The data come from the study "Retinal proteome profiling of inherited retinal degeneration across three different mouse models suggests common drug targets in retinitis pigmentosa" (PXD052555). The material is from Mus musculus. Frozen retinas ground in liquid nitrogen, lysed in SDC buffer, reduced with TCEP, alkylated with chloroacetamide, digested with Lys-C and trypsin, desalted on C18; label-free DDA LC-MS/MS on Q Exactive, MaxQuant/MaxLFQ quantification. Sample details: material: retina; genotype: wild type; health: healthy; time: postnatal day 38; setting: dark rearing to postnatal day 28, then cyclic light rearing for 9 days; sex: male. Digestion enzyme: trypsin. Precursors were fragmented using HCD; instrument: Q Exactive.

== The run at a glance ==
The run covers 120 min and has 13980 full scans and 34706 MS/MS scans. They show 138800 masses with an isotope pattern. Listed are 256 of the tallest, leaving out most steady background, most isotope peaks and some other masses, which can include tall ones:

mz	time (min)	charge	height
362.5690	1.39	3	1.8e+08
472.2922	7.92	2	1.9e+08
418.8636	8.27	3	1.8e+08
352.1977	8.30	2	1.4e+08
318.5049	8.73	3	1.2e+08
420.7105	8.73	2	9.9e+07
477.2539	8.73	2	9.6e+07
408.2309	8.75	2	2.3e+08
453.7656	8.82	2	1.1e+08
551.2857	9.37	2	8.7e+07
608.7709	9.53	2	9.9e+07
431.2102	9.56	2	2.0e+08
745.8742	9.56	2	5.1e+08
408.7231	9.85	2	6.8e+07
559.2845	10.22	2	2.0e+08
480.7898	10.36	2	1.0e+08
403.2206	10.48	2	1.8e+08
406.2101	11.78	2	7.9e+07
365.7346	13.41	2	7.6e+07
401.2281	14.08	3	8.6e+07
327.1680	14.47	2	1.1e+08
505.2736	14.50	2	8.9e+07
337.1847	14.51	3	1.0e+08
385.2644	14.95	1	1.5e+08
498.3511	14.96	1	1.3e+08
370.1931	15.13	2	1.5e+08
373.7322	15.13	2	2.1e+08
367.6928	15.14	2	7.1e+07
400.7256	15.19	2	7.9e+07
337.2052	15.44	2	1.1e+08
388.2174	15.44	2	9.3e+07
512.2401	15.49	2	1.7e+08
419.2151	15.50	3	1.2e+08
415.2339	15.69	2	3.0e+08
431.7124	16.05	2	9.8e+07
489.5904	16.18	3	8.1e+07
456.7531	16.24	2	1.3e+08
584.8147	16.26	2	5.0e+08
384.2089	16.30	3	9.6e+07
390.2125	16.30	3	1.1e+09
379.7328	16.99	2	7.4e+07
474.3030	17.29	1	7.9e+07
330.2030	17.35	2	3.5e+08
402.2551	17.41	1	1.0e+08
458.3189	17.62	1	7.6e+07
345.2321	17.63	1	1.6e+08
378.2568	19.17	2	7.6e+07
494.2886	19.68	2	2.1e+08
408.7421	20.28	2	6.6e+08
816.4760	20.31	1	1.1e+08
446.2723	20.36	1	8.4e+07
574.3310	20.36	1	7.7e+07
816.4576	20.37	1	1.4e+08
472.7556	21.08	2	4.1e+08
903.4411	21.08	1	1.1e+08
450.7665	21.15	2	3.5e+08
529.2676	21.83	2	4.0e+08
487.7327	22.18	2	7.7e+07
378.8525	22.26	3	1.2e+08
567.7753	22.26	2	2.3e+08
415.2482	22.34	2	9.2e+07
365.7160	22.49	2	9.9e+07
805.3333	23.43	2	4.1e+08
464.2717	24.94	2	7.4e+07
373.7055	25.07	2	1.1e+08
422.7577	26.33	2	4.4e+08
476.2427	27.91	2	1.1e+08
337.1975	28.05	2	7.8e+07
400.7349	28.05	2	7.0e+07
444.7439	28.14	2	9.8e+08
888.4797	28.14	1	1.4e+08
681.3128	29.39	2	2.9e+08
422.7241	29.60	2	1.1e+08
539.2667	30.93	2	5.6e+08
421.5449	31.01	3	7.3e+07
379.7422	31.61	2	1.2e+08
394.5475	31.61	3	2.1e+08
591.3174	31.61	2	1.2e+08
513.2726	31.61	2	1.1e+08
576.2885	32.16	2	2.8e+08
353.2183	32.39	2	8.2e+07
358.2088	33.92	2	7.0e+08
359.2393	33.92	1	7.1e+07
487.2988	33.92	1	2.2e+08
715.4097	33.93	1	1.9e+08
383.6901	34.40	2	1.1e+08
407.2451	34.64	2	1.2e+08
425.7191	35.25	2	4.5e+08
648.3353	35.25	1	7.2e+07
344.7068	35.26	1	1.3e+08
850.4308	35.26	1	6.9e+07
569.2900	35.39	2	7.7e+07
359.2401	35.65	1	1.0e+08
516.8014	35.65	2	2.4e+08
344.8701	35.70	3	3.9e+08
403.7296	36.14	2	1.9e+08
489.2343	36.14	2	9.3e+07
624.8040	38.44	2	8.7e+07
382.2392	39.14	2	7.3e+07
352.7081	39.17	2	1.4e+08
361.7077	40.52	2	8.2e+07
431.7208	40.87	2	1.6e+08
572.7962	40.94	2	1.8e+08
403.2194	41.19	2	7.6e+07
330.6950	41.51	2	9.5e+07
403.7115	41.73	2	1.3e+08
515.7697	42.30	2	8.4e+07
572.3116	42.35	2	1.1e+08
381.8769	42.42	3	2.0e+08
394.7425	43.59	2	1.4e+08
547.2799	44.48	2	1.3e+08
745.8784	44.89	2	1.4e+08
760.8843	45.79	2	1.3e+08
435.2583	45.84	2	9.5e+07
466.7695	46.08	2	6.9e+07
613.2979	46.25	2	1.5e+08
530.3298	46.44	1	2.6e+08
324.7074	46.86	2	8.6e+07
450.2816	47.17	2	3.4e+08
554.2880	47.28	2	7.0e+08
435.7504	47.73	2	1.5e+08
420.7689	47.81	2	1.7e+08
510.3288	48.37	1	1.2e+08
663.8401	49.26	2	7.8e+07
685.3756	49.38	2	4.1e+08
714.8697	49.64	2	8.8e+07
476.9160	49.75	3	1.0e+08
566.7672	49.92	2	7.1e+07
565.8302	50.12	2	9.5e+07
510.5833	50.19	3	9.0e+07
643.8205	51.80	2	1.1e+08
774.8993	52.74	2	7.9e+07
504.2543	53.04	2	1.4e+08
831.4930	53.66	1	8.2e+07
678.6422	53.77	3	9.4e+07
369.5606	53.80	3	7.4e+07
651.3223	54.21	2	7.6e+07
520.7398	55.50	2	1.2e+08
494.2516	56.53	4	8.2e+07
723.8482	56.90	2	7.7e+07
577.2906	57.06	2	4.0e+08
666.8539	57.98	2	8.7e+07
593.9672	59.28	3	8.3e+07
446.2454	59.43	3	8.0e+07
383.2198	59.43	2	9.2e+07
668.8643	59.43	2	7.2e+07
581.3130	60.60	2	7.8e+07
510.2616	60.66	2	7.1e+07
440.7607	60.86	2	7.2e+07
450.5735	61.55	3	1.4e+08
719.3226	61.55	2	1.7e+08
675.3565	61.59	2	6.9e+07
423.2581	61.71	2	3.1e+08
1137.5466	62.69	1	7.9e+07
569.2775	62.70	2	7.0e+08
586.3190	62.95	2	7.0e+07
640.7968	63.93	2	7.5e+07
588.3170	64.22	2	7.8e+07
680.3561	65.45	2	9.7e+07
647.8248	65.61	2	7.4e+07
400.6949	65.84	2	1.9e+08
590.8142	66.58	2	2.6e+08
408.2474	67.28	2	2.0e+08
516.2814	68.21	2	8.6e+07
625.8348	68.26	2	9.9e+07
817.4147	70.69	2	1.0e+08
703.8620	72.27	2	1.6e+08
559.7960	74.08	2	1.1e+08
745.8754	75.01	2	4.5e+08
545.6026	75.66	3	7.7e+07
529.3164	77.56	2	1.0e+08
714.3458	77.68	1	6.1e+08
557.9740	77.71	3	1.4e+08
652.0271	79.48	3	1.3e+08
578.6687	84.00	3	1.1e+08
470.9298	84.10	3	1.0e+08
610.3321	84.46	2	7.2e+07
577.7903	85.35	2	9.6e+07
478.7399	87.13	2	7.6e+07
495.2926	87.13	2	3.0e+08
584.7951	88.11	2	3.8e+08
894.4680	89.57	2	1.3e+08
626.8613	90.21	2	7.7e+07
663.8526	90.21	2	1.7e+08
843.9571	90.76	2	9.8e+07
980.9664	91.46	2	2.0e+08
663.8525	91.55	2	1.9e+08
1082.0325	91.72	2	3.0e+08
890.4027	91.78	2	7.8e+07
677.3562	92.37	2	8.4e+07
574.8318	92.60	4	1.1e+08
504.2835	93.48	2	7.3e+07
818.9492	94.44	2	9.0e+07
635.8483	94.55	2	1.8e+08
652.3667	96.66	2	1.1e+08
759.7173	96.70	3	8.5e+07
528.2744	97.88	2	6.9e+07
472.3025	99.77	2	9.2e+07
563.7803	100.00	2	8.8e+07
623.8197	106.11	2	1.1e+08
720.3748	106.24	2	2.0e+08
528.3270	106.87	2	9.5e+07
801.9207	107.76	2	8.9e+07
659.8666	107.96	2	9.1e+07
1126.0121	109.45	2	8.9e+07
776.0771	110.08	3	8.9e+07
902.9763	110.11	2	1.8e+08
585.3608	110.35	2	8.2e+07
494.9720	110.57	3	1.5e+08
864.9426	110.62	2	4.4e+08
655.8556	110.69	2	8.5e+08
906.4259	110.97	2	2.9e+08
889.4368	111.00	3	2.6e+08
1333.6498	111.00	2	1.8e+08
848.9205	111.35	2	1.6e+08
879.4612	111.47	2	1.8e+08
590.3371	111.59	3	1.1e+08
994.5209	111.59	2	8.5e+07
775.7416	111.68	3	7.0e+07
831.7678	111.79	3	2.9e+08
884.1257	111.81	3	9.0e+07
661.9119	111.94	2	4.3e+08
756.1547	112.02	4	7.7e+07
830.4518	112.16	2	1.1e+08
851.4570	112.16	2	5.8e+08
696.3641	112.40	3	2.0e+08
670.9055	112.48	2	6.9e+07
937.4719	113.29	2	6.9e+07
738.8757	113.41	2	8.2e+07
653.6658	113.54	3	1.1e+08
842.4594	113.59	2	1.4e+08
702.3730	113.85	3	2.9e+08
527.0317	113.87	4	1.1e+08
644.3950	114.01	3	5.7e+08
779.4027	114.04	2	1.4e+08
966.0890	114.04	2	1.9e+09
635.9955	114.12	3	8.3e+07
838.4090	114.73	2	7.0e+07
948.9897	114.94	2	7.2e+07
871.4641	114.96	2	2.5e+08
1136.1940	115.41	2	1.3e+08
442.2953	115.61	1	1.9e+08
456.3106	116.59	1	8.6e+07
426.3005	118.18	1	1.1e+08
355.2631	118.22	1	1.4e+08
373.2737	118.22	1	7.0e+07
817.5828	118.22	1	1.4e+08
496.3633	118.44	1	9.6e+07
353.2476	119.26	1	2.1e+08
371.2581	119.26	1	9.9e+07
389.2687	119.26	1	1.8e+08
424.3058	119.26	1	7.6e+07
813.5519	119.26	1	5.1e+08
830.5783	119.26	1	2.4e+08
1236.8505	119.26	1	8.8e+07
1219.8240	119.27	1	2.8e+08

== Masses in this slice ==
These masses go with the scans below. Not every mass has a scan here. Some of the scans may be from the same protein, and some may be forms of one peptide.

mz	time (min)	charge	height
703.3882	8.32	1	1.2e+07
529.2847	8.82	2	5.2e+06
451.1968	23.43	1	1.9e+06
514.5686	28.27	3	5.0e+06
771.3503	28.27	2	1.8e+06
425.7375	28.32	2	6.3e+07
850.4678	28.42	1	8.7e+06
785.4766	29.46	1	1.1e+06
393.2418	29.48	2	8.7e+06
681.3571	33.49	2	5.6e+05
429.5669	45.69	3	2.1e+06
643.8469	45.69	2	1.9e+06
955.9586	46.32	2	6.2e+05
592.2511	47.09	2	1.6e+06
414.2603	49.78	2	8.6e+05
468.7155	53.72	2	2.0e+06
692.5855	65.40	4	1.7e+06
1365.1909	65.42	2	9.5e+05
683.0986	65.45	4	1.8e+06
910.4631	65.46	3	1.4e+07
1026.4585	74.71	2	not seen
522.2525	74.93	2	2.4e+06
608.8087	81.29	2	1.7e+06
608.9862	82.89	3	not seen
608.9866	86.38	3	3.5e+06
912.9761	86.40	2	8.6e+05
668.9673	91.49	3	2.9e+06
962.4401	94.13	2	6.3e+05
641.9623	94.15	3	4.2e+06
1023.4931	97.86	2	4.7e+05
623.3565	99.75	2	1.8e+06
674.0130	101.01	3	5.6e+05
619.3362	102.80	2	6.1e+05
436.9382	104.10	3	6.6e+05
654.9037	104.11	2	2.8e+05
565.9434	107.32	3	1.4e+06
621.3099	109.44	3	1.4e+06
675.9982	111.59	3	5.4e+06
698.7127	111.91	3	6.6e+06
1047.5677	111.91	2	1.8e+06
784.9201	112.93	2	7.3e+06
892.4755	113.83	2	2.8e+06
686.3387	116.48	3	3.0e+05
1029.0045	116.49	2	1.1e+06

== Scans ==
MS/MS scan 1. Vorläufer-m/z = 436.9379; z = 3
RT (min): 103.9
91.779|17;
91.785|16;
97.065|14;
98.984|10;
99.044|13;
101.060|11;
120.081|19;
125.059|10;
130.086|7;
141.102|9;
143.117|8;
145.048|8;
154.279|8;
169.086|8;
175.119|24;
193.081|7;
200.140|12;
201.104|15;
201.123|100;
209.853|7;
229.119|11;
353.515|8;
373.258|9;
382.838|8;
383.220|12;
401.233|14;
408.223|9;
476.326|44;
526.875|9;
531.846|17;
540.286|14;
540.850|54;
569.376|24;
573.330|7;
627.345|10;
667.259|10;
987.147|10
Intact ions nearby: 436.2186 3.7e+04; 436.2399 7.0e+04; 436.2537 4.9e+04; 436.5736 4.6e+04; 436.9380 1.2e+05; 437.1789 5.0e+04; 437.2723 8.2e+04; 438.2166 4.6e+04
Annotated peaks:
m/z 175.119: y1 +R
m/z 373.258: y3 +VV
m/z 569.376: y5 +PV
m/z 476.326: y8 2+ +IRI
m/z 540.850: y9 2+ +E
m/z 229.119: b2 +DL
m/z 627.345: b5 +EIR
m/z 531.846: y9-H2O 2+
m/z 201.123: a2
Proposed peptide: DLEIRIPVVVR - very high, 99%
Protein: Succinate--CoA ligase [ADP-forming] subunit beta, mitochondrial (Sucla2, Q9Z2I9)

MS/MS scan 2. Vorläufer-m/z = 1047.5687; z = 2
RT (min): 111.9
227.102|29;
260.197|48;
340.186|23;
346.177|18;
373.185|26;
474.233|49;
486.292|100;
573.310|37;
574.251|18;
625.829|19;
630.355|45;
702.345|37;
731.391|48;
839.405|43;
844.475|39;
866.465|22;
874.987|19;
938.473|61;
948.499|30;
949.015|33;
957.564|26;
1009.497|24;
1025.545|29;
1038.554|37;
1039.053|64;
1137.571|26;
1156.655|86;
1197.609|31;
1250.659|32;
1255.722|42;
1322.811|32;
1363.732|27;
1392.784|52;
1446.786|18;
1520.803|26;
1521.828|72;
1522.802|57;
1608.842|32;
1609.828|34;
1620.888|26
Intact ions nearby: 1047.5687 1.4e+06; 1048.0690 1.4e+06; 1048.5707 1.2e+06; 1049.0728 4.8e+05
Annotated peaks:
m/z 260.197: y2 +LK
m/z 486.292: y4 +PE
m/z 630.355: y6 +GS
m/z 731.391: y7 +T
m/z 844.475: y8 +L
m/z 957.564: y9 +L
m/z 1156.655: y11 +AQ
m/z 1255.722: y12 +V
m/z 1392.784: y13 +H
m/z 1620.888: y15 +VE
m/z 874.987: y16 2+ +Q
m/z 948.499: y17 2+ +F
m/z 346.177: b3 +TPF
m/z 474.233: b4 +Q
m/z 573.310: b5 +V
m/z 702.345: b6 +E
m/z 839.405: b7 +H
m/z 938.473: b8 +V
m/z 1009.497: b9 +A
m/z 1137.571: b10 +Q
m/z 1250.659: b11 +L
m/z 625.829: b11 2+
m/z 1363.732: b12 +L
m/z 1521.828: b14 +TG
m/z 1608.842: b15 +S
m/z 866.465: y16-NH3 2+
m/z 1446.786: b13-H2O
m/z 1038.554: precursor-H2O 2+
m/z 1039.053: precursor-NH3 2+
m/z 227.102: internal PE
m/z 340.186: internal PEL
m/z 373.185: internal PFQ
Proposed peptide: TPFQVEHVAQLLTGSPELK - very high, 99%
Protein: m7GpppX diphosphatase (Dcps, Q9DAR7)

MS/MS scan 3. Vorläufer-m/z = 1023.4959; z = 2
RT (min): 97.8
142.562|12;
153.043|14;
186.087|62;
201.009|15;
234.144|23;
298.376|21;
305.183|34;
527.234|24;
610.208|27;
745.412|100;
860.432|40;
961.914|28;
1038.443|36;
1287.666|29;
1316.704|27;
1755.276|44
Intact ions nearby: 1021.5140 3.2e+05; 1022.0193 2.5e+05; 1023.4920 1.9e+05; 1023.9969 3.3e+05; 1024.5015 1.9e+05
Annotated peaks:
m/z 234.144: y2 +SK
m/z 305.183: y3 +A
m/z 745.412: y7
m/z 860.432: y8 +D
m/z 1287.666: y11 +WQL
m/z 186.087: b2 +GQ
Proposed peptide: GQLGSSNDWQLDPTELASK - high, 90%
Protein: Kynurenine--oxoglutarate transaminase 1 (Kyat1, Q8BTY1)

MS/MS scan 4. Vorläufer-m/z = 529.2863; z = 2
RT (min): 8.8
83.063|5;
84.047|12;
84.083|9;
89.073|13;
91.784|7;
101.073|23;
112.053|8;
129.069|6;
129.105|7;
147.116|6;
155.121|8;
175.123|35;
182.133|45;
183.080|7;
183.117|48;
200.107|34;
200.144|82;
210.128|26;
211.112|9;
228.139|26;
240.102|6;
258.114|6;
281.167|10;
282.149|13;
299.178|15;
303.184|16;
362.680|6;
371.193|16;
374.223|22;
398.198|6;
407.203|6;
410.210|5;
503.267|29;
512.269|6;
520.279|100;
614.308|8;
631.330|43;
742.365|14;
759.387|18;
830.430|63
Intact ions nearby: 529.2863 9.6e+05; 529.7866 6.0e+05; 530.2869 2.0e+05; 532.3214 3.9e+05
Annotated peaks:
m/z 503.267: y4
m/z 631.330: y5 +Q
m/z 759.387: y6 +Q
m/z 830.430: y7 +A
m/z 299.178: b3 +ARA
m/z 614.308: y5-NH3
m/z 742.365: y6-NH3
m/z 281.167: b3-H2O
m/z 410.210: b4-NH3
m/z 520.279: precursor-H2O 2+
m/z 371.193: internal QLE
Proposed peptide: ARAQQLELE - low, 50%
Protein: Utrophin (Utrn, E9Q6R7), if the peptide is right

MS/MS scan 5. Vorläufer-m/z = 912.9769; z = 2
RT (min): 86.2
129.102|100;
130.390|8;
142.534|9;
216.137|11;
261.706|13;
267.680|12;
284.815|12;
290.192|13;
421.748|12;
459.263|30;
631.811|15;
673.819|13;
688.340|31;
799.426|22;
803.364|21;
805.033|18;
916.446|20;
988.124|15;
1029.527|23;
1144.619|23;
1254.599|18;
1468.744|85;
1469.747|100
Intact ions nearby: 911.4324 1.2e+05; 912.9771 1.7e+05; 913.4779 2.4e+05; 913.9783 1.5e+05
Annotated peaks:
m/z 459.263: y4
m/z 688.340: y6 +ND
m/z 803.364: y7 +D
m/z 916.446: y8 +L
m/z 1029.527: y9 +L
m/z 1468.744: y13
m/z 1469.747: y13 13C
Proposed peptide: DLKPENVLLDNDGNIR - high, 90%
Protein: Rhodopsin kinase GRK1 (Grk1, Q9WVL4)

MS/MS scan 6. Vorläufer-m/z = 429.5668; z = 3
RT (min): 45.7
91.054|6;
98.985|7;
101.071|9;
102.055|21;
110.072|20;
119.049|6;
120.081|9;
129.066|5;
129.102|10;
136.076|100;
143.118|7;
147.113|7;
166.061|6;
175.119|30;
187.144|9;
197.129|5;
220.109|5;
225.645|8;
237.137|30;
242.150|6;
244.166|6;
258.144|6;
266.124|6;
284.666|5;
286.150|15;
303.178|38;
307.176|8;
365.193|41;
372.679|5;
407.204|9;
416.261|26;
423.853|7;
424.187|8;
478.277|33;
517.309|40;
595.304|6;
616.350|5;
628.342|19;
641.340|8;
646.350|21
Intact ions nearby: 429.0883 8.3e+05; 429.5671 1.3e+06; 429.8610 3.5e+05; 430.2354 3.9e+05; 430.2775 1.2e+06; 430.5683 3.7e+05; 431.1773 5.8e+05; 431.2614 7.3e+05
Annotated peaks:
m/z 175.119: y1 +R
m/z 303.178: y2 +Q
m/z 416.261: y3 +I
m/z 517.309: y4 +T
m/z 646.350: y5 +E
m/z 237.137: b2 +VH
m/z 365.193: b3 +Q
m/z 478.277: b4 +L
m/z 641.340: b5 +Y
m/z 286.150: y2-NH3
m/z 628.342: y5-H2O
m/z 242.150: internal QL
m/z 266.124: internal HQ
m/z 101.071: immonium Q
m/z 102.055: immonium E
m/z 110.072: immonium H
m/z 136.076: immonium Y
Proposed peptide: VHQLYETIQR - very high, 99%
Protein: Dynactin subunit 2 (Dctn2, Q99KJ8)

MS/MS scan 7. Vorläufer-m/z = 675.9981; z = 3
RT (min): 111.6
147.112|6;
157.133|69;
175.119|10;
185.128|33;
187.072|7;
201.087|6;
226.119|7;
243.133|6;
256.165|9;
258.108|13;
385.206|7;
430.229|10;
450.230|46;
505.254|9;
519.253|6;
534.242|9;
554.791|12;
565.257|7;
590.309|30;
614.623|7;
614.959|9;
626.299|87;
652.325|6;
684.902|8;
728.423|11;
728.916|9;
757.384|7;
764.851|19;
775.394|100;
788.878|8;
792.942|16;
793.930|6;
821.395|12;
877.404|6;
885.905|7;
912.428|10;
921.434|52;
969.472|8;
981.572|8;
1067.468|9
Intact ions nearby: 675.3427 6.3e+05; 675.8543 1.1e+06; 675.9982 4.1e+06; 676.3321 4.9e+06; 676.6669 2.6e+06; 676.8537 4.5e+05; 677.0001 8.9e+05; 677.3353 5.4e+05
Annotated peaks: -
Proposed peptide: unidentified

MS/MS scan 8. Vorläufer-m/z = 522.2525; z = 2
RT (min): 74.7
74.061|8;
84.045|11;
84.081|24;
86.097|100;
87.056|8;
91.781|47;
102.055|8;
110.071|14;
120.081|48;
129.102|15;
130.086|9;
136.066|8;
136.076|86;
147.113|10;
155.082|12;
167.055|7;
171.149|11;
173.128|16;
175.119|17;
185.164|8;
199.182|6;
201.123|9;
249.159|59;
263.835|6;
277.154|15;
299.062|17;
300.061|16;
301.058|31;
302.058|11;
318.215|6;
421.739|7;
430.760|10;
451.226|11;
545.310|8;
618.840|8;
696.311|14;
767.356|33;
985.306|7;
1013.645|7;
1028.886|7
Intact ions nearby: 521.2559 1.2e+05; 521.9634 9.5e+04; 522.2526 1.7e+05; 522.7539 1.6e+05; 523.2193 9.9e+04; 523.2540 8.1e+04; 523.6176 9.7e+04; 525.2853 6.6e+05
Annotated peaks:
m/z 175.119: y1 +R
m/z 451.226: y3 +FE
m/z 696.311: y5 +NM
m/z 767.356: y6 +A
m/z 277.154: b2 +LY
m/z 249.159: a2
m/z 84.045: immonium E-H2O
m/z 86.097: immonium L/I
m/z 87.056: immonium N
m/z 102.055: immonium E
m/z 120.081: immonium F
m/z 136.076: immonium Y
Proposed peptide: LYANMFER - high, 95%
Protein: Peptidyl-prolyl cis-trans isomerase FKBP4 (Fkbp4, P30416)

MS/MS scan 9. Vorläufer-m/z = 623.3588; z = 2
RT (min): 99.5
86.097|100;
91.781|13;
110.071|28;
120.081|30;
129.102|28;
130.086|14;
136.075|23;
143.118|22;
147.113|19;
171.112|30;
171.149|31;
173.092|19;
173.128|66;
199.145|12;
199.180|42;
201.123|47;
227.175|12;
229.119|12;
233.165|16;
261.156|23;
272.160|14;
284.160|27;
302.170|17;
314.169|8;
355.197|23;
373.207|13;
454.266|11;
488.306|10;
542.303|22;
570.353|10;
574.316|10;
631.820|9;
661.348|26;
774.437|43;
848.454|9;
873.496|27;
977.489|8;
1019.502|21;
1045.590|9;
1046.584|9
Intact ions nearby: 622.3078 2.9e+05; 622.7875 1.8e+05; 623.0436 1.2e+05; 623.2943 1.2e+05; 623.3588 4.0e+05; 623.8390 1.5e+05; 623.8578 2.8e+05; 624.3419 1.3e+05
Annotated peaks:
m/z 147.113: y1 +K
m/z 261.156: y2 +N
m/z 574.316: y5 +AEL
m/z 661.348: y6 +S
m/z 774.437: y7 +L
m/z 873.496: y8 +V
m/z 1045.590: y10 +TA
m/z 201.123: b2 +SL
m/z 302.170: b3 +T
m/z 373.207: b4 +A
m/z 129.102: y1-H2O
m/z 130.086: y1-NH3
m/z 284.160: b3-H2O
m/z 355.197: b4-H2O
m/z 454.266: b5-H2O
m/z 173.128: a2
m/z 143.118: internal AV-CO
m/z 171.112: internal AV
m/z 173.092: internal TA
m/z 272.160: internal TAV
m/z 314.169: internal AEL
m/z 86.097: immonium L/I
m/z 1046.584: y10 13C
Proposed peptide: SLTAVLSAELNK - very high, 99%
Protein: Reticulon-4 (Rtn4, Q99P72)

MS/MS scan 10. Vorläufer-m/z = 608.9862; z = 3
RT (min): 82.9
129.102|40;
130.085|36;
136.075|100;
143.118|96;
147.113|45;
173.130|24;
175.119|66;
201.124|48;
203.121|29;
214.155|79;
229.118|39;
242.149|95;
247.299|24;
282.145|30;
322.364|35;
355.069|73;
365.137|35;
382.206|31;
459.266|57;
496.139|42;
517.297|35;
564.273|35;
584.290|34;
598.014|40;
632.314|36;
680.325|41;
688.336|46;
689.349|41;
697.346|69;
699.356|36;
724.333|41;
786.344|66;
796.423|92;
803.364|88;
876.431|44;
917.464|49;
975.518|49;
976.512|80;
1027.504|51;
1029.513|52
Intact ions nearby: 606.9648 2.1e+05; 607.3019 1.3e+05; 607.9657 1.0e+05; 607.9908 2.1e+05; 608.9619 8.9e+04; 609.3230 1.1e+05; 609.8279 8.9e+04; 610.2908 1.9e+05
The same neutral mass as scan 5, at another charge, but 3 min earlier. Shared peaks include that scan's y4, y6 and y7.
Annotated peaks:
m/z 175.119: y1 +R
m/z 459.266: y4 +GNI
m/z 688.336: y6 +ND
m/z 803.364: y7 +D
m/z 229.118: b2 +DL
m/z 697.346: b6
m/z 796.423: b7 +V
m/z 786.344: y7-NH3
m/z 680.325: b6-NH3
m/z 201.124: a2
Proposed peptide: DLKPENVLLDNDGNIR - high, 90%
Protein: Rhodopsin kinase GRK1 (Grk1, Q9WVL4)

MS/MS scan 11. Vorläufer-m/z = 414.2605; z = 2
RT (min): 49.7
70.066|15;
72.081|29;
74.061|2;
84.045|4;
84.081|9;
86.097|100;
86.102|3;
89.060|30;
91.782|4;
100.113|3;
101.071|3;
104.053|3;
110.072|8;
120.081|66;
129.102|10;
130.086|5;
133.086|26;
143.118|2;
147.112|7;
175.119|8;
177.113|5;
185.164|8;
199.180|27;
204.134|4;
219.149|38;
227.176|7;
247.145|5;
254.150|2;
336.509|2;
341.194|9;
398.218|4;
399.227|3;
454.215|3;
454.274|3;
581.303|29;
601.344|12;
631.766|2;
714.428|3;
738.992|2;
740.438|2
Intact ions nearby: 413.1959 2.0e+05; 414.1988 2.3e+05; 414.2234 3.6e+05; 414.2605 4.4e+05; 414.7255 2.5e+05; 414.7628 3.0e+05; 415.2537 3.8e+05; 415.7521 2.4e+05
Annotated peaks:
m/z 147.112: y1 +K
m/z 204.134: y2 +G
m/z 341.194: y3 +H
m/z 454.274: y4 +L
m/z 601.344: y5 +F
m/z 714.428: y6 +I
m/z 227.176: b2 +II
m/z 129.102: y1-H2O
m/z 130.086: y1-NH3
m/z 199.180: a2
m/z 398.218: internal FLH
m/z 84.081: immonium K-NH3
m/z 86.097: immonium L/I
m/z 110.072: immonium H
m/z 120.081: immonium F
Proposed peptide: IIFLHGK - very high, 99%
Protein: m7GpppX diphosphatase (Dcps, Q9DAR7)

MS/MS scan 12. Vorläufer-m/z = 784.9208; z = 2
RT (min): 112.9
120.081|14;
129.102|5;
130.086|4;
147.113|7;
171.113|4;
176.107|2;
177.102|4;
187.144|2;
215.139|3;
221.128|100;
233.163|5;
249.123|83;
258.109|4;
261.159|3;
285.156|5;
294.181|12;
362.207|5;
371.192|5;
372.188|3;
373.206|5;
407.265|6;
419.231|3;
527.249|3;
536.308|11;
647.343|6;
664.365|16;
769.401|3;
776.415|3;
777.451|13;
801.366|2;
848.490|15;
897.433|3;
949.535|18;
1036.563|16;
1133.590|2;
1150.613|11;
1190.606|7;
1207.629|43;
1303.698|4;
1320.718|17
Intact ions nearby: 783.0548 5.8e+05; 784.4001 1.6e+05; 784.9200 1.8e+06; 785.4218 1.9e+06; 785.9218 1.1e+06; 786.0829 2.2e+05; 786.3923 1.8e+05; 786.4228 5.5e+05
Annotated peaks:
m/z 147.113: y1 +K
m/z 294.181: y2 +F
m/z 407.265: y3 +L
m/z 536.308: y4 +E
m/z 664.365: y5 +Q
m/z 777.451: y6 +I
m/z 848.490: y7 +A
m/z 949.535: y8 +T
m/z 1036.563: y9 +S
m/z 1150.613: y10 +N
m/z 1207.629: y11 +G
m/z 1320.718: y12 +I
m/z 249.123: b2 +TF
m/z 362.207: b3 +I
m/z 419.231: b4 +G
m/z 129.102: y1-H2O
m/z 130.086: y1-NH3
m/z 647.343: y5-NH3
m/z 1133.590: y10-NH3
m/z 1190.606: y11-NH3
m/z 1303.698: y12-NH3
m/z 221.128: a2
m/z 776.415: precursor-NH3 2+
m/z 171.113: internal IG
m/z 233.163: internal FI-CO
m/z 258.109: internal QE
m/z 261.159: internal FI
m/z 285.156: internal IGN
m/z 371.192: internal IQE
m/z 372.188: internal IGNS
m/z 373.206: internal STAI
m/z 120.081: immonium F
Proposed peptide: TFIGNSTAIQELFK - very high, 99%
Protein: Tubulin beta-4B chain (Tubb4b, P68372) (or a close relative)

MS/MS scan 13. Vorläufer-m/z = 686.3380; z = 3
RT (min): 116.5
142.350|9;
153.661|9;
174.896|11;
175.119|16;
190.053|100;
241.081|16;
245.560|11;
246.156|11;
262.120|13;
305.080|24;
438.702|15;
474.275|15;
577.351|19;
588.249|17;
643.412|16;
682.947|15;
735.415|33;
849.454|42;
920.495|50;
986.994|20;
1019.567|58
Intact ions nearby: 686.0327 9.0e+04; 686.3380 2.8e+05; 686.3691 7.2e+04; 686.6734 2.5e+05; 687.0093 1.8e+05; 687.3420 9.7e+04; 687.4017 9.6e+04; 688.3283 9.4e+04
Annotated peaks:
m/z 175.119: y1 +R
m/z 246.156: y2 +A
m/z 577.351: y5 +FIA
m/z 735.415: y7 +SA
m/z 849.454: y8 +N
m/z 920.495: y9 +A
m/z 1019.567: y10 +V
m/z 190.053: b1 +(+42.01)-M(+15.99)
m/z 305.080: b2 +D
m/z 241.081: b2-CH4SO
Proposed peptide: (+42.01)-M(+15.99)DFGSLETVVANSAFIAAR - very high, 99%
Protein: Rhodopsin kinase GRK1 (Grk1, Q9WVL4)

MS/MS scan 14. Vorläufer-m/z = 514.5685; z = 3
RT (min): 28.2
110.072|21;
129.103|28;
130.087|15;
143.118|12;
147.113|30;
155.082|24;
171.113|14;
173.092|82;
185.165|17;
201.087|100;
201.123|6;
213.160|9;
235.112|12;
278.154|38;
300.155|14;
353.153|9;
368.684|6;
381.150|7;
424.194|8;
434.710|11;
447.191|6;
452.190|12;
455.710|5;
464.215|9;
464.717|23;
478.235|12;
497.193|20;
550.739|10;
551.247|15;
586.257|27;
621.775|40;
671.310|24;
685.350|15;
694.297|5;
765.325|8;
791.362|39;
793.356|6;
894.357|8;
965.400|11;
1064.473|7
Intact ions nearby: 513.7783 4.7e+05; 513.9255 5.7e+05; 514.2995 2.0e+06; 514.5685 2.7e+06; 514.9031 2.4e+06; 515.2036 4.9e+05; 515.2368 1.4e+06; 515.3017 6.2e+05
Annotated peaks:
m/z 147.113: y1 +K
m/z 278.154: y2 +M
m/z 478.235: y4 +AE
m/z 791.362: y7 +PTD
m/z 464.717: y8 2+ +H
m/z 550.739: y10 2+ +GD
m/z 586.257: y11 2+ +A
m/z 621.775: y12 2+ +A
m/z 671.310: y13 2+ +V
m/z 201.087: b2 +AE
m/z 300.155: b3 +V
m/z 1064.473: b11
m/z 129.103: y1-H2O
m/z 130.087: y1-NH3
m/z 455.710: y8-H2O 2+
m/z 173.092: a2
m/z 143.118: internal VA-CO
m/z 171.113: internal VA
m/z 381.150: internal AGDH
m/z 110.072: immonium H
Proposed peptide: AEVAAGDHPTDAEMK - very high, 99%
Protein: Peptidyl-prolyl cis-trans isomerase FKBP4 (Fkbp4, P30416)

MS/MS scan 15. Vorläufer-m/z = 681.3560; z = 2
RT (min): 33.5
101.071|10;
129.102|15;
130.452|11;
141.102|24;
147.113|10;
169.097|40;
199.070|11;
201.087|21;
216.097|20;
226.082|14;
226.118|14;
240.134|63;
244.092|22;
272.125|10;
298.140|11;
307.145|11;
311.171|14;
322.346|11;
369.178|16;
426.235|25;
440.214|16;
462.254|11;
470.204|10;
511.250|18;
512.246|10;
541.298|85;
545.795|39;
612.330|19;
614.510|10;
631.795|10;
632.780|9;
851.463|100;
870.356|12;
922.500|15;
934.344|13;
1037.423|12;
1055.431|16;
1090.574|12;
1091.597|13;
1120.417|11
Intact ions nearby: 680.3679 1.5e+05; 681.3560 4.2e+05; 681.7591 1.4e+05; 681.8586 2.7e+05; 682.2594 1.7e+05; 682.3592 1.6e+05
Annotated peaks:
m/z 147.113: y1 +K
m/z 541.298: y5
m/z 612.330: y6 +A
m/z 851.463: y9 +PAA
m/z 426.235: y9 2+
m/z 922.500: y10 +A
m/z 545.795: y12 2+ +PA
m/z 201.087: b2 +EA
m/z 272.125: b3 +A
m/z 369.178: b4 +P
m/z 440.214: b5 +A
m/z 511.250: b6 +A
m/z 129.102: y1-H2O
m/z 141.102: internal AP-CO
m/z 169.097: internal AP
m/z 240.134: internal AAP
m/z 298.140: internal PAE
m/z 311.171: internal AAPA
Proposed peptide: EAAPAAPAAAPPAEK - very high, 98%
Protein: Histone H1.2 (H1-2, P15864)

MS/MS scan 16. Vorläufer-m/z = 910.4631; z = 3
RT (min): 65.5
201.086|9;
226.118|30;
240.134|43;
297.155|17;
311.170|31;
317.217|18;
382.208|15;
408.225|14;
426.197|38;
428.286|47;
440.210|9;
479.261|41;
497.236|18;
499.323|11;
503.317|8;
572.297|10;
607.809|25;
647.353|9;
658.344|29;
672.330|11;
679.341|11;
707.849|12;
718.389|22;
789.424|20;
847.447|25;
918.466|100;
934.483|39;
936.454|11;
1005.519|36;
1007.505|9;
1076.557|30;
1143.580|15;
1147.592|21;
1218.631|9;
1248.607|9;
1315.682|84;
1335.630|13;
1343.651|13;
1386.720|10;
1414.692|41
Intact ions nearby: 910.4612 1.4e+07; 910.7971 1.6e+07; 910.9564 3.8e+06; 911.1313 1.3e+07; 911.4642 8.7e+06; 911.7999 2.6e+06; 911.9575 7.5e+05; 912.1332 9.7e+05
Annotated peaks:
m/z 317.217: y3 +AVK
m/z 503.317: y5 +SV
m/z 847.447: y8 +SEQ
m/z 934.483: y9 +S
m/z 1005.519: y10 +A
m/z 1076.557: y11 +A
m/z 1147.592: y12 +A
m/z 1218.631: y13 +A
m/z 1315.682: y14 +P
m/z 658.344: y14 2+
m/z 1386.720: y15 +A
m/z 240.134: b3 +APA
m/z 408.225: b5 +PA
m/z 479.261: b6 +A
m/z 647.353: b8 +PA
m/z 718.389: b9 +A
m/z 789.424: b10 +A
m/z 918.466: b11 +E
m/z 1143.580: b13 +PQ
m/z 1343.651: b15 +AE
m/z 1414.692: b16 +A
m/z 201.086: internal AE
m/z 226.118: internal PQ
m/z 297.155: internal PQA
m/z 311.170: internal APAA
m/z 382.208: internal PAAAA
m/z 426.197: internal AEPQ
m/z 440.210: internal PAAAE
m/z 497.236: internal PQAEA
Proposed peptide: APAPAAPAAAEPQAEAPAAAASSEQSVAVK - high, 95%
Protein: Brain acid soluble protein 1 (Basp1, Q91XV3)

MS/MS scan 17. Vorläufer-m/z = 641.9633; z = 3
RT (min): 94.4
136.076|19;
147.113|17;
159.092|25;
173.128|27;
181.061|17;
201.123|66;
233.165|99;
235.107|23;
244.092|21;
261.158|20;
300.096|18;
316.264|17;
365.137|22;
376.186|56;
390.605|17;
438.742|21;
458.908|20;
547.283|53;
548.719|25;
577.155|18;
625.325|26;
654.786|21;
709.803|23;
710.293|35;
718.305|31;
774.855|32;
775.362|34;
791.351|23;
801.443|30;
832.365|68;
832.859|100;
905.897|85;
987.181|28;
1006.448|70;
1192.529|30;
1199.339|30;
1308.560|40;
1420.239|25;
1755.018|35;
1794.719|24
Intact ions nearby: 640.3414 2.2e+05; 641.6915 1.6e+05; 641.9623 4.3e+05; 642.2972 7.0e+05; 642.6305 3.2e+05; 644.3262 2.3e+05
Annotated peaks:
m/z 147.113: y1 +K
m/z 547.283: y4 +ERD
m/z 791.351: y6 +ED
m/z 1006.448: y8 +SQ
m/z 1192.529: y9 +W
m/z 718.305: y11 2+ +QD
m/z 774.855: y12 2+ +L
m/z 832.365: y13 2+ +D
m/z 905.897: y14 2+ +F
m/z 261.158: b2 +IF
m/z 376.186: b3 +D
m/z 709.803: y11-NH3 2+
m/z 233.165: a2
m/z 244.092: internal QD
m/z 159.092: immonium W
m/z 775.362: y12 2+ 13C
m/z 832.859: y13 2+ 13C
Proposed peptide: IFDLQDWSQEDERDK - very high, 99%
Protein: Succinate--CoA ligase [ADP-forming] subunit beta, mitochondrial (Sucla2, Q9Z2I9)

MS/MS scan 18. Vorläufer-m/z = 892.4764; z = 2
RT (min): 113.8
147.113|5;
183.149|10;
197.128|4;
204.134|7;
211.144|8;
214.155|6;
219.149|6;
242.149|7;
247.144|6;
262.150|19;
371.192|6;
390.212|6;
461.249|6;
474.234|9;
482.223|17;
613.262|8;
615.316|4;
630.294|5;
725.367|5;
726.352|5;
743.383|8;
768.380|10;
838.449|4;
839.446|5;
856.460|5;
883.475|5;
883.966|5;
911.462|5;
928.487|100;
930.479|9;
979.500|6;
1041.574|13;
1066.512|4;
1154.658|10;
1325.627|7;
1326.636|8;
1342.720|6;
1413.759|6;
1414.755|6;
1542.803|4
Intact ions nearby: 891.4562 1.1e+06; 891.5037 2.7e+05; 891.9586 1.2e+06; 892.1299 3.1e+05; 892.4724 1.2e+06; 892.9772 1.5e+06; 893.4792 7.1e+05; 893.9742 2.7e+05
Annotated peaks:
m/z 262.150: y2 +SR
m/z 474.234: y4 +PD
m/z 928.487: y8
m/z 1041.574: y9 +I
m/z 1154.658: y10 +L
m/z 1342.720: y12 +GM
m/z 1413.759: y13 +A
m/z 1542.803: y14 +E
m/z 242.149: b2 +QL
m/z 371.192: b3 +E
m/z 630.294: b6 +AGM
m/z 743.383: b7 +L
m/z 856.460: b8 +I
m/z 911.462: y8-NH3
m/z 482.223: b5-NH3
m/z 613.262: b6-NH3
m/z 725.367: b7-H2O
m/z 726.352: b7-NH3
m/z 838.449: b8-H2O
m/z 839.446: b8-NH3
m/z 214.155: a2
m/z 883.475: precursor-H2O 2+
m/z 883.966: precursor-NH3 2+
m/z 183.149: internal IP-CO
m/z 211.144: internal IP
m/z 1414.755: y13 13C
Proposed peptide: QLEAGMLIPPFIPDSR - very high, 99%
Protein: Rhodopsin kinase GRK1 (Grk1, Q9WVL4)

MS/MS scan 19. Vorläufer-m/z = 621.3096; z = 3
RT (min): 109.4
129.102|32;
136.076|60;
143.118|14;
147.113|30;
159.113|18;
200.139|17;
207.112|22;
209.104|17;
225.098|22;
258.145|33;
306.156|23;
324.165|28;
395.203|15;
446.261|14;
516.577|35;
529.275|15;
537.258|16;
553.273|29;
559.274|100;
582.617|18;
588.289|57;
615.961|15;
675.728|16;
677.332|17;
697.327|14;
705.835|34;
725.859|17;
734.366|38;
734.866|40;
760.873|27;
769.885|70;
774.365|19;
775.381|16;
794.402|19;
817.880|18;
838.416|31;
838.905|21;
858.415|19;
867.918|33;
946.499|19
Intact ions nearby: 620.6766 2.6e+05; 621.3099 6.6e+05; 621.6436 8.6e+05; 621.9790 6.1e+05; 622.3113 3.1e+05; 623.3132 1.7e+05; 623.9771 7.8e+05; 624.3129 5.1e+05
Annotated peaks:
m/z 147.113: y1 +K
m/z 446.261: y4 +IGE
m/z 677.332: y6 +AC(+57.02)
m/z 946.499: y9 +GVI
m/z 734.366: y14 2+
m/z 769.885: y15 2+ +A
m/z 838.416: y16 2+ +H
m/z 559.274: y16 3+
m/z 324.165: b3 +VSH
m/z 395.203: b4 +A
m/z 858.415: b17 2+
m/z 129.102: y1-H2O
m/z 258.145: y2-H2O
m/z 588.289: y5-H2O
m/z 725.859: y14-NH3 2+
m/z 760.873: y15-H2O 2+
m/z 306.156: b3-H2O
m/z 159.113: a2
m/z 209.104: internal HA
m/z 225.098: internal SH
m/z 734.866: y14 2+ 13C
Proposed peptide: VSHALAEGLGVIAC(+57.02)IGEK + a calcium ion in place of two protons (+37.947 Da) (site open) - low, 40%
Protein: Triosephosphate isomerase (Tpi1, P17751), if the peptide is right

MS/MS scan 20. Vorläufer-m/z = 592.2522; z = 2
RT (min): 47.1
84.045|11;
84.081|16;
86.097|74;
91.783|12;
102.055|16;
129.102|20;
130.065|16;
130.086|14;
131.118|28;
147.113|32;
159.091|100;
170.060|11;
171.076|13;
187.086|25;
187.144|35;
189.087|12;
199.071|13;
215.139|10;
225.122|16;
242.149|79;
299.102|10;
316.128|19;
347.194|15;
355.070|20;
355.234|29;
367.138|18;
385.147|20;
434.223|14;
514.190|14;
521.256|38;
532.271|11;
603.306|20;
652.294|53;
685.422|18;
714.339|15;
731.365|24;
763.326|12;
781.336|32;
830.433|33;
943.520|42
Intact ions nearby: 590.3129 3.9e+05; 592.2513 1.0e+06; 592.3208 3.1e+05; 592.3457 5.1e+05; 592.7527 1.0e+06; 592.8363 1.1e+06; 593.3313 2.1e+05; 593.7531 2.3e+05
Annotated peaks:
m/z 147.113: y1 +K
m/z 347.194: y3 +AE
m/z 434.223: y4 +S
m/z 521.256: y5 +S
m/z 652.294: y6 +M
m/z 781.336: y7 +E
m/z 129.102: y1-H2O
m/z 130.086: y1-NH3
m/z 763.326: y7-H2O
m/z 199.071: b2-H2O
m/z 385.147: b3-H2O
m/z 514.190: b4-H2O
m/z 102.055: a1
m/z 189.087: a2
m/z 84.045: immonium E-H2O
m/z 84.081: immonium K-NH3
m/z 159.091: immonium W
Proposed peptide: ESWEMSSAEK - very high, 99%
Protein: Peptidyl-prolyl cis-trans isomerase FKBP4 (Fkbp4, P30416)
Looks chimeric with: LQLVQAGQAEK, 2+, precursor 592.83. Ions: b2 242.149, b3 355.234, y5 532.271, y6 603.306, y7 731.365, y8 830.433, y9 943.520

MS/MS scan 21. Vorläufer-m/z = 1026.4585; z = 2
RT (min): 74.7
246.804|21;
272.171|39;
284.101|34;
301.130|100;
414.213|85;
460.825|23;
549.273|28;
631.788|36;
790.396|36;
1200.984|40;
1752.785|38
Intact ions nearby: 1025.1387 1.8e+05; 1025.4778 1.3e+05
Annotated peaks:
m/z 272.171: y2 +PR
m/z 301.130: b2 +YH
m/z 414.213: b3 +I
m/z 790.396: b6 +YNV
Proposed peptide: YHIYNVDEDNPGFSEPR - high, 90%
Protein: Rhodopsin kinase GRK1 (Grk1, Q9WVL4)

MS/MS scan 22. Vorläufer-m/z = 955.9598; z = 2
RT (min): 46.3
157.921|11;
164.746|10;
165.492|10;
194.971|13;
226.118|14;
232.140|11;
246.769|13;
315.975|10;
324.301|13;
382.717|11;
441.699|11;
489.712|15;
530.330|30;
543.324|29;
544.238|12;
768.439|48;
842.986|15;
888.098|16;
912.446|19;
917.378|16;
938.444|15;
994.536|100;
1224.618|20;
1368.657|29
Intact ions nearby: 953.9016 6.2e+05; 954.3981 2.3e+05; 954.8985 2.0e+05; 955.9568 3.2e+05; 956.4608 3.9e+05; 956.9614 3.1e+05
Annotated peaks:
m/z 232.140: y2 +GR
m/z 543.324: y5 +PLT
m/z 768.439: y7 +PQ
m/z 994.536: y9 +PE
m/z 1224.618: y11 +TE
m/z 1368.657: y13 +GS
m/z 226.118: b3 +PGA
m/z 917.378: b10
Proposed peptide: PGASTEGSTEPEPQPLTGR - high, 90%
Protein: Telomeric repeat-binding factor 2-interacting protein 1 (Terf2ip, Q91VL8)

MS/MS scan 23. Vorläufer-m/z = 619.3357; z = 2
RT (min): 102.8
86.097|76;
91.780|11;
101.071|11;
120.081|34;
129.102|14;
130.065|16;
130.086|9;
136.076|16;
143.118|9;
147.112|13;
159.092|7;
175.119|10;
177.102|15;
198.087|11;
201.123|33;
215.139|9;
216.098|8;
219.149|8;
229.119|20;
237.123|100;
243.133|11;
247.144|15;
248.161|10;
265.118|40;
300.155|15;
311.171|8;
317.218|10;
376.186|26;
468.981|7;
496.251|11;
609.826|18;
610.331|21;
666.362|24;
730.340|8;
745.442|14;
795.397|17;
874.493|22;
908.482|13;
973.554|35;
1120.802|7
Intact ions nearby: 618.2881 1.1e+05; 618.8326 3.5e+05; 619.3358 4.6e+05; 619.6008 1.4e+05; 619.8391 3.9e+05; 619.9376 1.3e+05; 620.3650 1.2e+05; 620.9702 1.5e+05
Annotated peaks:
m/z 147.112: y1 +K
m/z 317.218: y3 +GI
m/z 745.442: y7
m/z 874.493: y8 +E
m/z 973.554: y9 +V
m/z 265.118: b2 +TY
m/z 129.102: y1-H2O
m/z 130.086: y1-NH3
m/z 237.123: a2
m/z 610.331: precursor-H2O 2+
m/z 201.123: internal VE-CO
m/z 215.139: internal LE-CO
m/z 229.119: internal VE
m/z 243.133: internal LE
m/z 300.155: internal LEG
m/z 86.097: immonium L/I
m/z 136.076: immonium Y
Proposed peptide: TYVESVLEGIK - high, 90% or QSILEGLSFSR via the M+1 peak - very low, 10%
The evidence is split between these peptides.
Protein: N6-Methyl-AMP deaminase (Mapda, Q80SY6)

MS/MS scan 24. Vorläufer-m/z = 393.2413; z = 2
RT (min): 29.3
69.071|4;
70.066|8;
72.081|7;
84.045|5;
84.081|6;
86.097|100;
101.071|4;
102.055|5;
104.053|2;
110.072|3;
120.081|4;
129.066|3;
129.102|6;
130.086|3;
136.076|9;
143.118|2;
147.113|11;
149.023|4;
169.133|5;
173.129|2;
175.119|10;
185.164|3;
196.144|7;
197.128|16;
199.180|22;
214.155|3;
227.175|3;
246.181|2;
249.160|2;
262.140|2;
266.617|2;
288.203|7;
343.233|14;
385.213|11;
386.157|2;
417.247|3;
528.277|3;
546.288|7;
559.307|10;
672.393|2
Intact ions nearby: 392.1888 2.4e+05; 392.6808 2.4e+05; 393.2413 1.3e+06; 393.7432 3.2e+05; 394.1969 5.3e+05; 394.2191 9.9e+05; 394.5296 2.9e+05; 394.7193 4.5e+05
Annotated peaks:
m/z 147.113: y1 +K
m/z 246.181: y2 +V
m/z 343.233: y3 +P
m/z 559.307: y5 +SE
m/z 672.393: y6 +I
m/z 227.175: b2 +II
m/z 129.102: y1-H2O
m/z 130.086: y1-NH3
m/z 199.180: a2
m/z 169.133: internal PV-CO
m/z 197.128: internal PV
m/z 70.066: immonium P
m/z 72.081: immonium V
m/z 84.045: immonium E-H2O
m/z 84.081: immonium K-NH3
m/z 86.097: immonium L/I
m/z 102.055: immonium E
Proposed peptide: IISEPVK - high, 95%
Protein: Rhodopsin kinase GRK1 (Grk1, Q9WVL4) (or a close relative)

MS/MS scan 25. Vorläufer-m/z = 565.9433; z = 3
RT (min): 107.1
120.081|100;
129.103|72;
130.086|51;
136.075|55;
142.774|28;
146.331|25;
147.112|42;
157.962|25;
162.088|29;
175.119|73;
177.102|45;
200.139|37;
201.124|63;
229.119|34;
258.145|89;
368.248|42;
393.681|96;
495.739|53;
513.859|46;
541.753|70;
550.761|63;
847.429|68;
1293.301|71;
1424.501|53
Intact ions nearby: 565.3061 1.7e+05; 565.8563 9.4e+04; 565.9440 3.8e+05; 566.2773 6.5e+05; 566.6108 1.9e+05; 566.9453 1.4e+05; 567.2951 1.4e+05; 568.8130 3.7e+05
Annotated peaks: -
Proposed peptide: unknown

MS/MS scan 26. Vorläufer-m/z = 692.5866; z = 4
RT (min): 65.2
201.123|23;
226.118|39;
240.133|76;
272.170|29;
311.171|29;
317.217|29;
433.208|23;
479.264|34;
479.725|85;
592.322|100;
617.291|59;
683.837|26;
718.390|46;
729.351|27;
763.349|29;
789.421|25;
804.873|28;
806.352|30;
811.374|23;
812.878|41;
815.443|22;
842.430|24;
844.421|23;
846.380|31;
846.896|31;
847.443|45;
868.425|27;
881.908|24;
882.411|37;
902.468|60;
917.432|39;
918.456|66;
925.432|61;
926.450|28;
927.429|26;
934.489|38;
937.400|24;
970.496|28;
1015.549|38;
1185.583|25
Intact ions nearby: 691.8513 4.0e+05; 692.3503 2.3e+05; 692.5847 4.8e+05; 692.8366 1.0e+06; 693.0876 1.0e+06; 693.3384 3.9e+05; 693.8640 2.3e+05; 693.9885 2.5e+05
Annotated peaks:
m/z 317.217: y3 +AVK
m/z 847.443: y8
m/z 934.489: y9 +S
m/z 812.878: y17 2+
m/z 925.432: y19 2+ +PQ
m/z 240.133: b3 +APA
m/z 479.264: b6 +PAA
m/z 718.390: b9 +PAA
m/z 789.421: b10 +A
m/z 918.456: b11 +E
m/z 311.171: internal APAA
Proposed peptide: APAPAAPAAAEPQAEAPAAAASSEQSVAVK and a calcium ion in place of two protons (+37.947 Da), position not fixed by the fragments - low, 40%
Protein: Brain acid soluble protein 1 (Basp1, Q91XV3), if the peptide is right

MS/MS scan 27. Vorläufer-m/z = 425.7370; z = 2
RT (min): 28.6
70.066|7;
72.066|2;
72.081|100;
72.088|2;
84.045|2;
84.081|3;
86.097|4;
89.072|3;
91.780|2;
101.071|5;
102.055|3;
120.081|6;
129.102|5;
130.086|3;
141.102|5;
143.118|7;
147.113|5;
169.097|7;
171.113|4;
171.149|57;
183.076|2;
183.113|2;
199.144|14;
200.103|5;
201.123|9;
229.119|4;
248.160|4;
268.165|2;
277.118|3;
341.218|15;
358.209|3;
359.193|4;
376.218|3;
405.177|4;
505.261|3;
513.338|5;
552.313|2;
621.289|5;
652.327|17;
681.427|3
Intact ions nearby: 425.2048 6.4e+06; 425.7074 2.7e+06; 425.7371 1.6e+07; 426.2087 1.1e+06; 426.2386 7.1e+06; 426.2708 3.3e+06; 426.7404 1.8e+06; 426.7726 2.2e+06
Annotated peaks:
m/z 147.113: y1 +K
m/z 248.160: y2 +T
m/z 376.218: y3 +Q
m/z 505.261: y4 +E
m/z 652.327: y5 +F
m/z 199.144: b2 +VV
m/z 129.102: y1-H2O
m/z 130.086: y1-NH3
m/z 358.209: y3-H2O
m/z 359.193: y3-NH3
m/z 171.149: a2
m/z 277.118: internal FE
m/z 405.177: internal FEQ
m/z 72.081: immonium V
m/z 84.045: immonium E-H2O
m/z 84.081: immonium K-NH3
m/z 101.071: immonium Q
m/z 102.055: immonium E
m/z 120.081: immonium F
Proposed peptide: VVFEQTK - very high, 99%
Protein: Triosephosphate isomerase (Tpi1, P17751)

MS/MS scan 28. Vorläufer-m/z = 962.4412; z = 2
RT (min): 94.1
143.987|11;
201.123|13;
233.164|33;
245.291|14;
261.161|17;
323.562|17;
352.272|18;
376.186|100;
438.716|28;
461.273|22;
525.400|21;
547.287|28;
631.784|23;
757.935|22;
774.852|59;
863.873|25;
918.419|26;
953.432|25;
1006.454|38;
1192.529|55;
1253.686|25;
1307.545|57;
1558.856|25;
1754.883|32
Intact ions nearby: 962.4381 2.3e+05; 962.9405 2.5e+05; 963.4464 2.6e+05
Same neutral mass as scan 17, at another charge and at about the same time. The peaks in common include that scan's b2, b3, y4, y8, y9 and y12 2+.
Annotated peaks:
m/z 547.287: y4
m/z 1006.454: y8
m/z 1192.529: y9 +W
m/z 1307.545: y10 +D
m/z 774.852: y12 2+ +LQ
m/z 261.161: b2 +IF
m/z 376.186: b3 +D
m/z 918.419: b7
m/z 233.164: a2
m/z 953.432: precursor-H2O 2+
Proposed peptide: IFDLQDWSQEDERDK - high, 90%
Protein: Succinate--CoA ligase [ADP-forming] subunit beta, mitochondrial (Sucla2, Q9Z2I9)

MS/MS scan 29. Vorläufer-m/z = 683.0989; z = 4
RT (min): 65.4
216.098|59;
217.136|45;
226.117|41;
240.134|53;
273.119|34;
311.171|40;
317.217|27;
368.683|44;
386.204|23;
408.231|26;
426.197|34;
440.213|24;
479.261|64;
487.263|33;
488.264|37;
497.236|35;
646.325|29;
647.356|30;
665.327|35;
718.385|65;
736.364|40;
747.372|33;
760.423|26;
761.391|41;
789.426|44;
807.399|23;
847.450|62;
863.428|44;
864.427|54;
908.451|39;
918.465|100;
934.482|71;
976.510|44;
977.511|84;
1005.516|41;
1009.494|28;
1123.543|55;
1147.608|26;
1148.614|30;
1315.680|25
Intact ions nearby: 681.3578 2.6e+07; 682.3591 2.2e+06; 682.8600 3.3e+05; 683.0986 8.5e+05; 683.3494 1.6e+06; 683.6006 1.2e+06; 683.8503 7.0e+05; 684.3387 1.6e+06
The same neutral mass as scan 16, in a different charge state and at about the same time. Recurring here: that scan's b10, b11, y3, y8, y9, y10, y12 and y14.
Annotated peaks:
m/z 317.217: y3 +AVK
m/z 760.423: y7
m/z 847.450: y8 +S
m/z 934.482: y9 +S
m/z 1005.516: y10 +A
m/z 1147.608: y12 +AA
m/z 1315.680: y14 +PA
m/z 240.134: b3 +APA
m/z 479.261: b6 +PAA
m/z 647.356: b8 +PA
m/z 718.385: b9 +A
m/z 789.426: b10 +A
m/z 918.465: b11 +E
m/z 311.171: internal APAA
m/z 386.204: internal QSVA
m/z 426.197: internal AEPQ
m/z 440.213: internal PAAAE
m/z 497.236: internal PQAEA
m/z 1148.614: y12 13C
Proposed peptide: APAPAAPAAAEPQAEAPAAAASSEQSVAVK - high, 90%
Protein: Brain acid soluble protein 1 (Basp1, Q91XV3)

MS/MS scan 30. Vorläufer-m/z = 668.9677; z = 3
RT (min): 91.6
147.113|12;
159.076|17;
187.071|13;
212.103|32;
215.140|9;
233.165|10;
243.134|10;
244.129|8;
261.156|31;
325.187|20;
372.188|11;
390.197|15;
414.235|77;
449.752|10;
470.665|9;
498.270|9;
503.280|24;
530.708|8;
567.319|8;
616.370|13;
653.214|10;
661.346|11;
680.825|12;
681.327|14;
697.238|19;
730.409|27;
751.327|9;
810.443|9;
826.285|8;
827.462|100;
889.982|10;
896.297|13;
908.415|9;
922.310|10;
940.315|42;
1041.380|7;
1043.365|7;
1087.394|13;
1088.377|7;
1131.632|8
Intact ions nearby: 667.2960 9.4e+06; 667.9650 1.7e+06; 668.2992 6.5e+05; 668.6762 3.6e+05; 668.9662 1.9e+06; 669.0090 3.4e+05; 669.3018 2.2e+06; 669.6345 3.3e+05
Annotated peaks: -
Proposed peptide: no reliable match

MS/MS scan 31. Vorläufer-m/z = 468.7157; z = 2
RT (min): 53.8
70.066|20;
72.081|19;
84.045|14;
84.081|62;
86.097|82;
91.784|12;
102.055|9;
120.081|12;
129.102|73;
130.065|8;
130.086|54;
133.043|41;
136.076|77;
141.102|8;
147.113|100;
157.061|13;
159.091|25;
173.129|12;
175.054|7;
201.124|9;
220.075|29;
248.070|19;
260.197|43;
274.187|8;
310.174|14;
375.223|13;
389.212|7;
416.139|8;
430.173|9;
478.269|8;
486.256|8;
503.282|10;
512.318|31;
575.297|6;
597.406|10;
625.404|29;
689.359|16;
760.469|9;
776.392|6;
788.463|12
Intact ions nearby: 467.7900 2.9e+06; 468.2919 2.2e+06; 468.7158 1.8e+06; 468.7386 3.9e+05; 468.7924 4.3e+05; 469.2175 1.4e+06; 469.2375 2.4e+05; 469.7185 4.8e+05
Annotated peaks:
m/z 147.113: y1 +K
m/z 260.197: y2 +L
m/z 375.223: y3 +D
m/z 503.282: y4 +Q
m/z 689.359: y5 +W
m/z 776.392: y6 +S
m/z 248.070: b2 +C(+57.02)S
m/z 129.102: y1-H2O
m/z 130.086: y1-NH3
m/z 486.256: y4-NH3
m/z 416.139: b3-H2O
m/z 133.043: a1
m/z 220.075: a2
m/z 430.173: internal WQD
m/z 84.045: immonium Q-NH3
m/z 84.081: immonium K-NH3
m/z 86.097: immonium L/I
m/z 159.091: immonium W
Proposed peptide: C(+57.02)SWQDLK - very high, 99%
Protein: Serine/arginine-rich splicing factor 4 (Srsf4, Q8VE97) (or a close relative)

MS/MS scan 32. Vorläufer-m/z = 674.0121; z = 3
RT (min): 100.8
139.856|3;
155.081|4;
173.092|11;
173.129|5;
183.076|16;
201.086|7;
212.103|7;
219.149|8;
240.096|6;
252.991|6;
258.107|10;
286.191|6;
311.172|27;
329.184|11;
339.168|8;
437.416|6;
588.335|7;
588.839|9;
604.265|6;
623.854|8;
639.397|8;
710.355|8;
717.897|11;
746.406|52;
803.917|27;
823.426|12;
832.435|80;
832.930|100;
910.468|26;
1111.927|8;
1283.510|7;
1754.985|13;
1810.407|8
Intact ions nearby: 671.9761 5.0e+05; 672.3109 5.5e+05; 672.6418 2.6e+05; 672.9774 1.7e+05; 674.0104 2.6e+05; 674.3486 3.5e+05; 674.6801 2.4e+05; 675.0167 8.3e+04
Annotated peaks:
m/z 710.355: y6
m/z 588.335: y10 2+
m/z 623.854: y11 2+ +A
m/z 717.897: y13 2+ +TS
m/z 746.406: y14 2+ +G
m/z 803.917: y15 2+ +N(+0.98)
m/z 832.435: y16 2+ +G
m/z 910.468: y18 2+ +GV
m/z 201.086: b2 +EA
m/z 258.107: b3 +G
m/z 823.426: y16-H2O 2+
m/z 183.076: b2-H2O
m/z 240.096: b3-H2O
m/z 339.168: b4-H2O
m/z 173.092: a2
m/z 588.839: y10 2+ 13C
m/z 832.930: y16 2+ 13C
Proposed peptide: EAGVGN(+0.98)GTSAPVRLPFSGFR - high, 90%
Protein: m7GpppX diphosphatase (Dcps, Q9DAR7)

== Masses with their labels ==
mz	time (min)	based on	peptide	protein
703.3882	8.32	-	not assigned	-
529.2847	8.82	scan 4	ARAQQLELE (uncertain)	Utrn, if the peptide is right
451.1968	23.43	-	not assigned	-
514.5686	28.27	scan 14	AEVAAGDHPTDAEMK	Fkbp4
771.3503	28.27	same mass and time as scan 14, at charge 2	AEVAAGDHPTDAEMK	Fkbp4
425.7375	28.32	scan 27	VVFEQTK	Tpi1
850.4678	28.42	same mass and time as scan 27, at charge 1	VVFEQTK	Tpi1
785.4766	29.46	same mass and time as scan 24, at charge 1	IISEPVK	Grk1 (or a close relative)
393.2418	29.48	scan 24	IISEPVK	Grk1 (or a close relative)
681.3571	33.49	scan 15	EAAPAAPAAAPPAEK	H1-2
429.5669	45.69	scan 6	VHQLYETIQR	Dctn2
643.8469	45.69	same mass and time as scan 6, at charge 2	VHQLYETIQR	Dctn2
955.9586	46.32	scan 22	PGASTEGSTEPEPQPLTGR	Terf2ip
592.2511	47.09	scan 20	ESWEMSSAEK	Fkbp4
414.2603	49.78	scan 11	IIFLHGK	Dcps
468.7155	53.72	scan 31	C(+57.02)SWQDLK	Srsf4 (or a close relative)
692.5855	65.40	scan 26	APAPAAPAAAEPQAEAPAAAASSEQSVAVK and a calcium ion in place of two protons (+37.947 Da), position not fixed by the fragments (only a guess)	Basp1, if the peptide is right
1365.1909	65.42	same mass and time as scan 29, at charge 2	APAPAAPAAAEPQAEAPAAAASSEQSVAVK	Basp1
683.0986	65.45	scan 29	APAPAAPAAAEPQAEAPAAAASSEQSVAVK	Basp1
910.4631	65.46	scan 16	APAPAAPAAAEPQAEAPAAAASSEQSVAVK	Basp1
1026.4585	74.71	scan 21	YHIYNVDEDNPGFSEPR	Grk1
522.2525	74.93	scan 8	LYANMFER	Fkbp4
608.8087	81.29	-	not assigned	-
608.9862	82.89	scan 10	DLKPENVLLDNDGNIR	Grk1
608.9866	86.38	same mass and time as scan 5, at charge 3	DLKPENVLLDNDGNIR	Grk1
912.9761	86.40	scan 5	DLKPENVLLDNDGNIR	Grk1
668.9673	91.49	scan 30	not assigned	-
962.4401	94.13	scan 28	IFDLQDWSQEDERDK	Sucla2
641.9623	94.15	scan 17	IFDLQDWSQEDERDK	Sucla2
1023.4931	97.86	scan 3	GQLGSSNDWQLDPTELASK	Kyat1
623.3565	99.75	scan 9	SLTAVLSAELNK	Rtn4
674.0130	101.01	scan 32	EAGVGN(+0.98)GTSAPVRLPFSGFR	Dcps
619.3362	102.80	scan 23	TYVESVLEGIK	Mapda
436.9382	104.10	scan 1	DLEIRIPVVVR	Sucla2
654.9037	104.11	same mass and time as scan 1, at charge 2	DLEIRIPVVVR	Sucla2
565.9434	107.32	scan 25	not assigned	-
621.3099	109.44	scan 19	VSHALAEGLGVIAC(+57.02)IGEK and a calcium ion in place of two protons (+37.947 Da), position not fixed by the fragments (only a guess)	Tpi1, if the peptide is right
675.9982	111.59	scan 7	not assigned	-
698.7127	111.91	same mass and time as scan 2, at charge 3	TPFQVEHVAQLLTGSPELK	Dcps
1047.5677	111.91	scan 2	TPFQVEHVAQLLTGSPELK	Dcps
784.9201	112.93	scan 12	TFIGNSTAIQELFK	Tubb4b (or a close relative)
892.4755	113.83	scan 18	QLEAGMLIPPFIPDSR	Grk1
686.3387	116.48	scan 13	(+42.01)-M(+15.99)DFGSLETVVANSAFIAAR	Grk1
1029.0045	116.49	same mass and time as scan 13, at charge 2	(+42.01)-M(+15.99)DFGSLETVVANSAFIAAR	Grk1

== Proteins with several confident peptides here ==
- Scans 1, 17 and 28: 2 peptides of Succinate--CoA ligase [ADP-forming] subunit beta, mitochondrial (Sucla2, Q9Z2I9). These scans cover residues 288-302 and 397-407 of its 463 residues.
- Scans 2, 11 and 32: 3 peptides of m7GpppX diphosphatase (Dcps, Q9DAR7). These scans cover residues 28-47, 60-66 and 86-104 of its 338 residues.
- Scans 5, 10, 13, 18, 21 and 24: 5 peptides of Rhodopsin kinase GRK1 (Grk1, Q9WVL4). These scans cover residues 1-19, 277-293, 317-332, 408-414 and 462-477 of its 564 residues. 1 of the peptides could also come from a close relative.
- Scans 8, 14 and 20: 3 peptides of Peptidyl-prolyl cis-trans isomerase FKBP4 (Fkbp4, P30416). These scans cover residues 257-266, 410-417 and 427-441 of its 458 residues.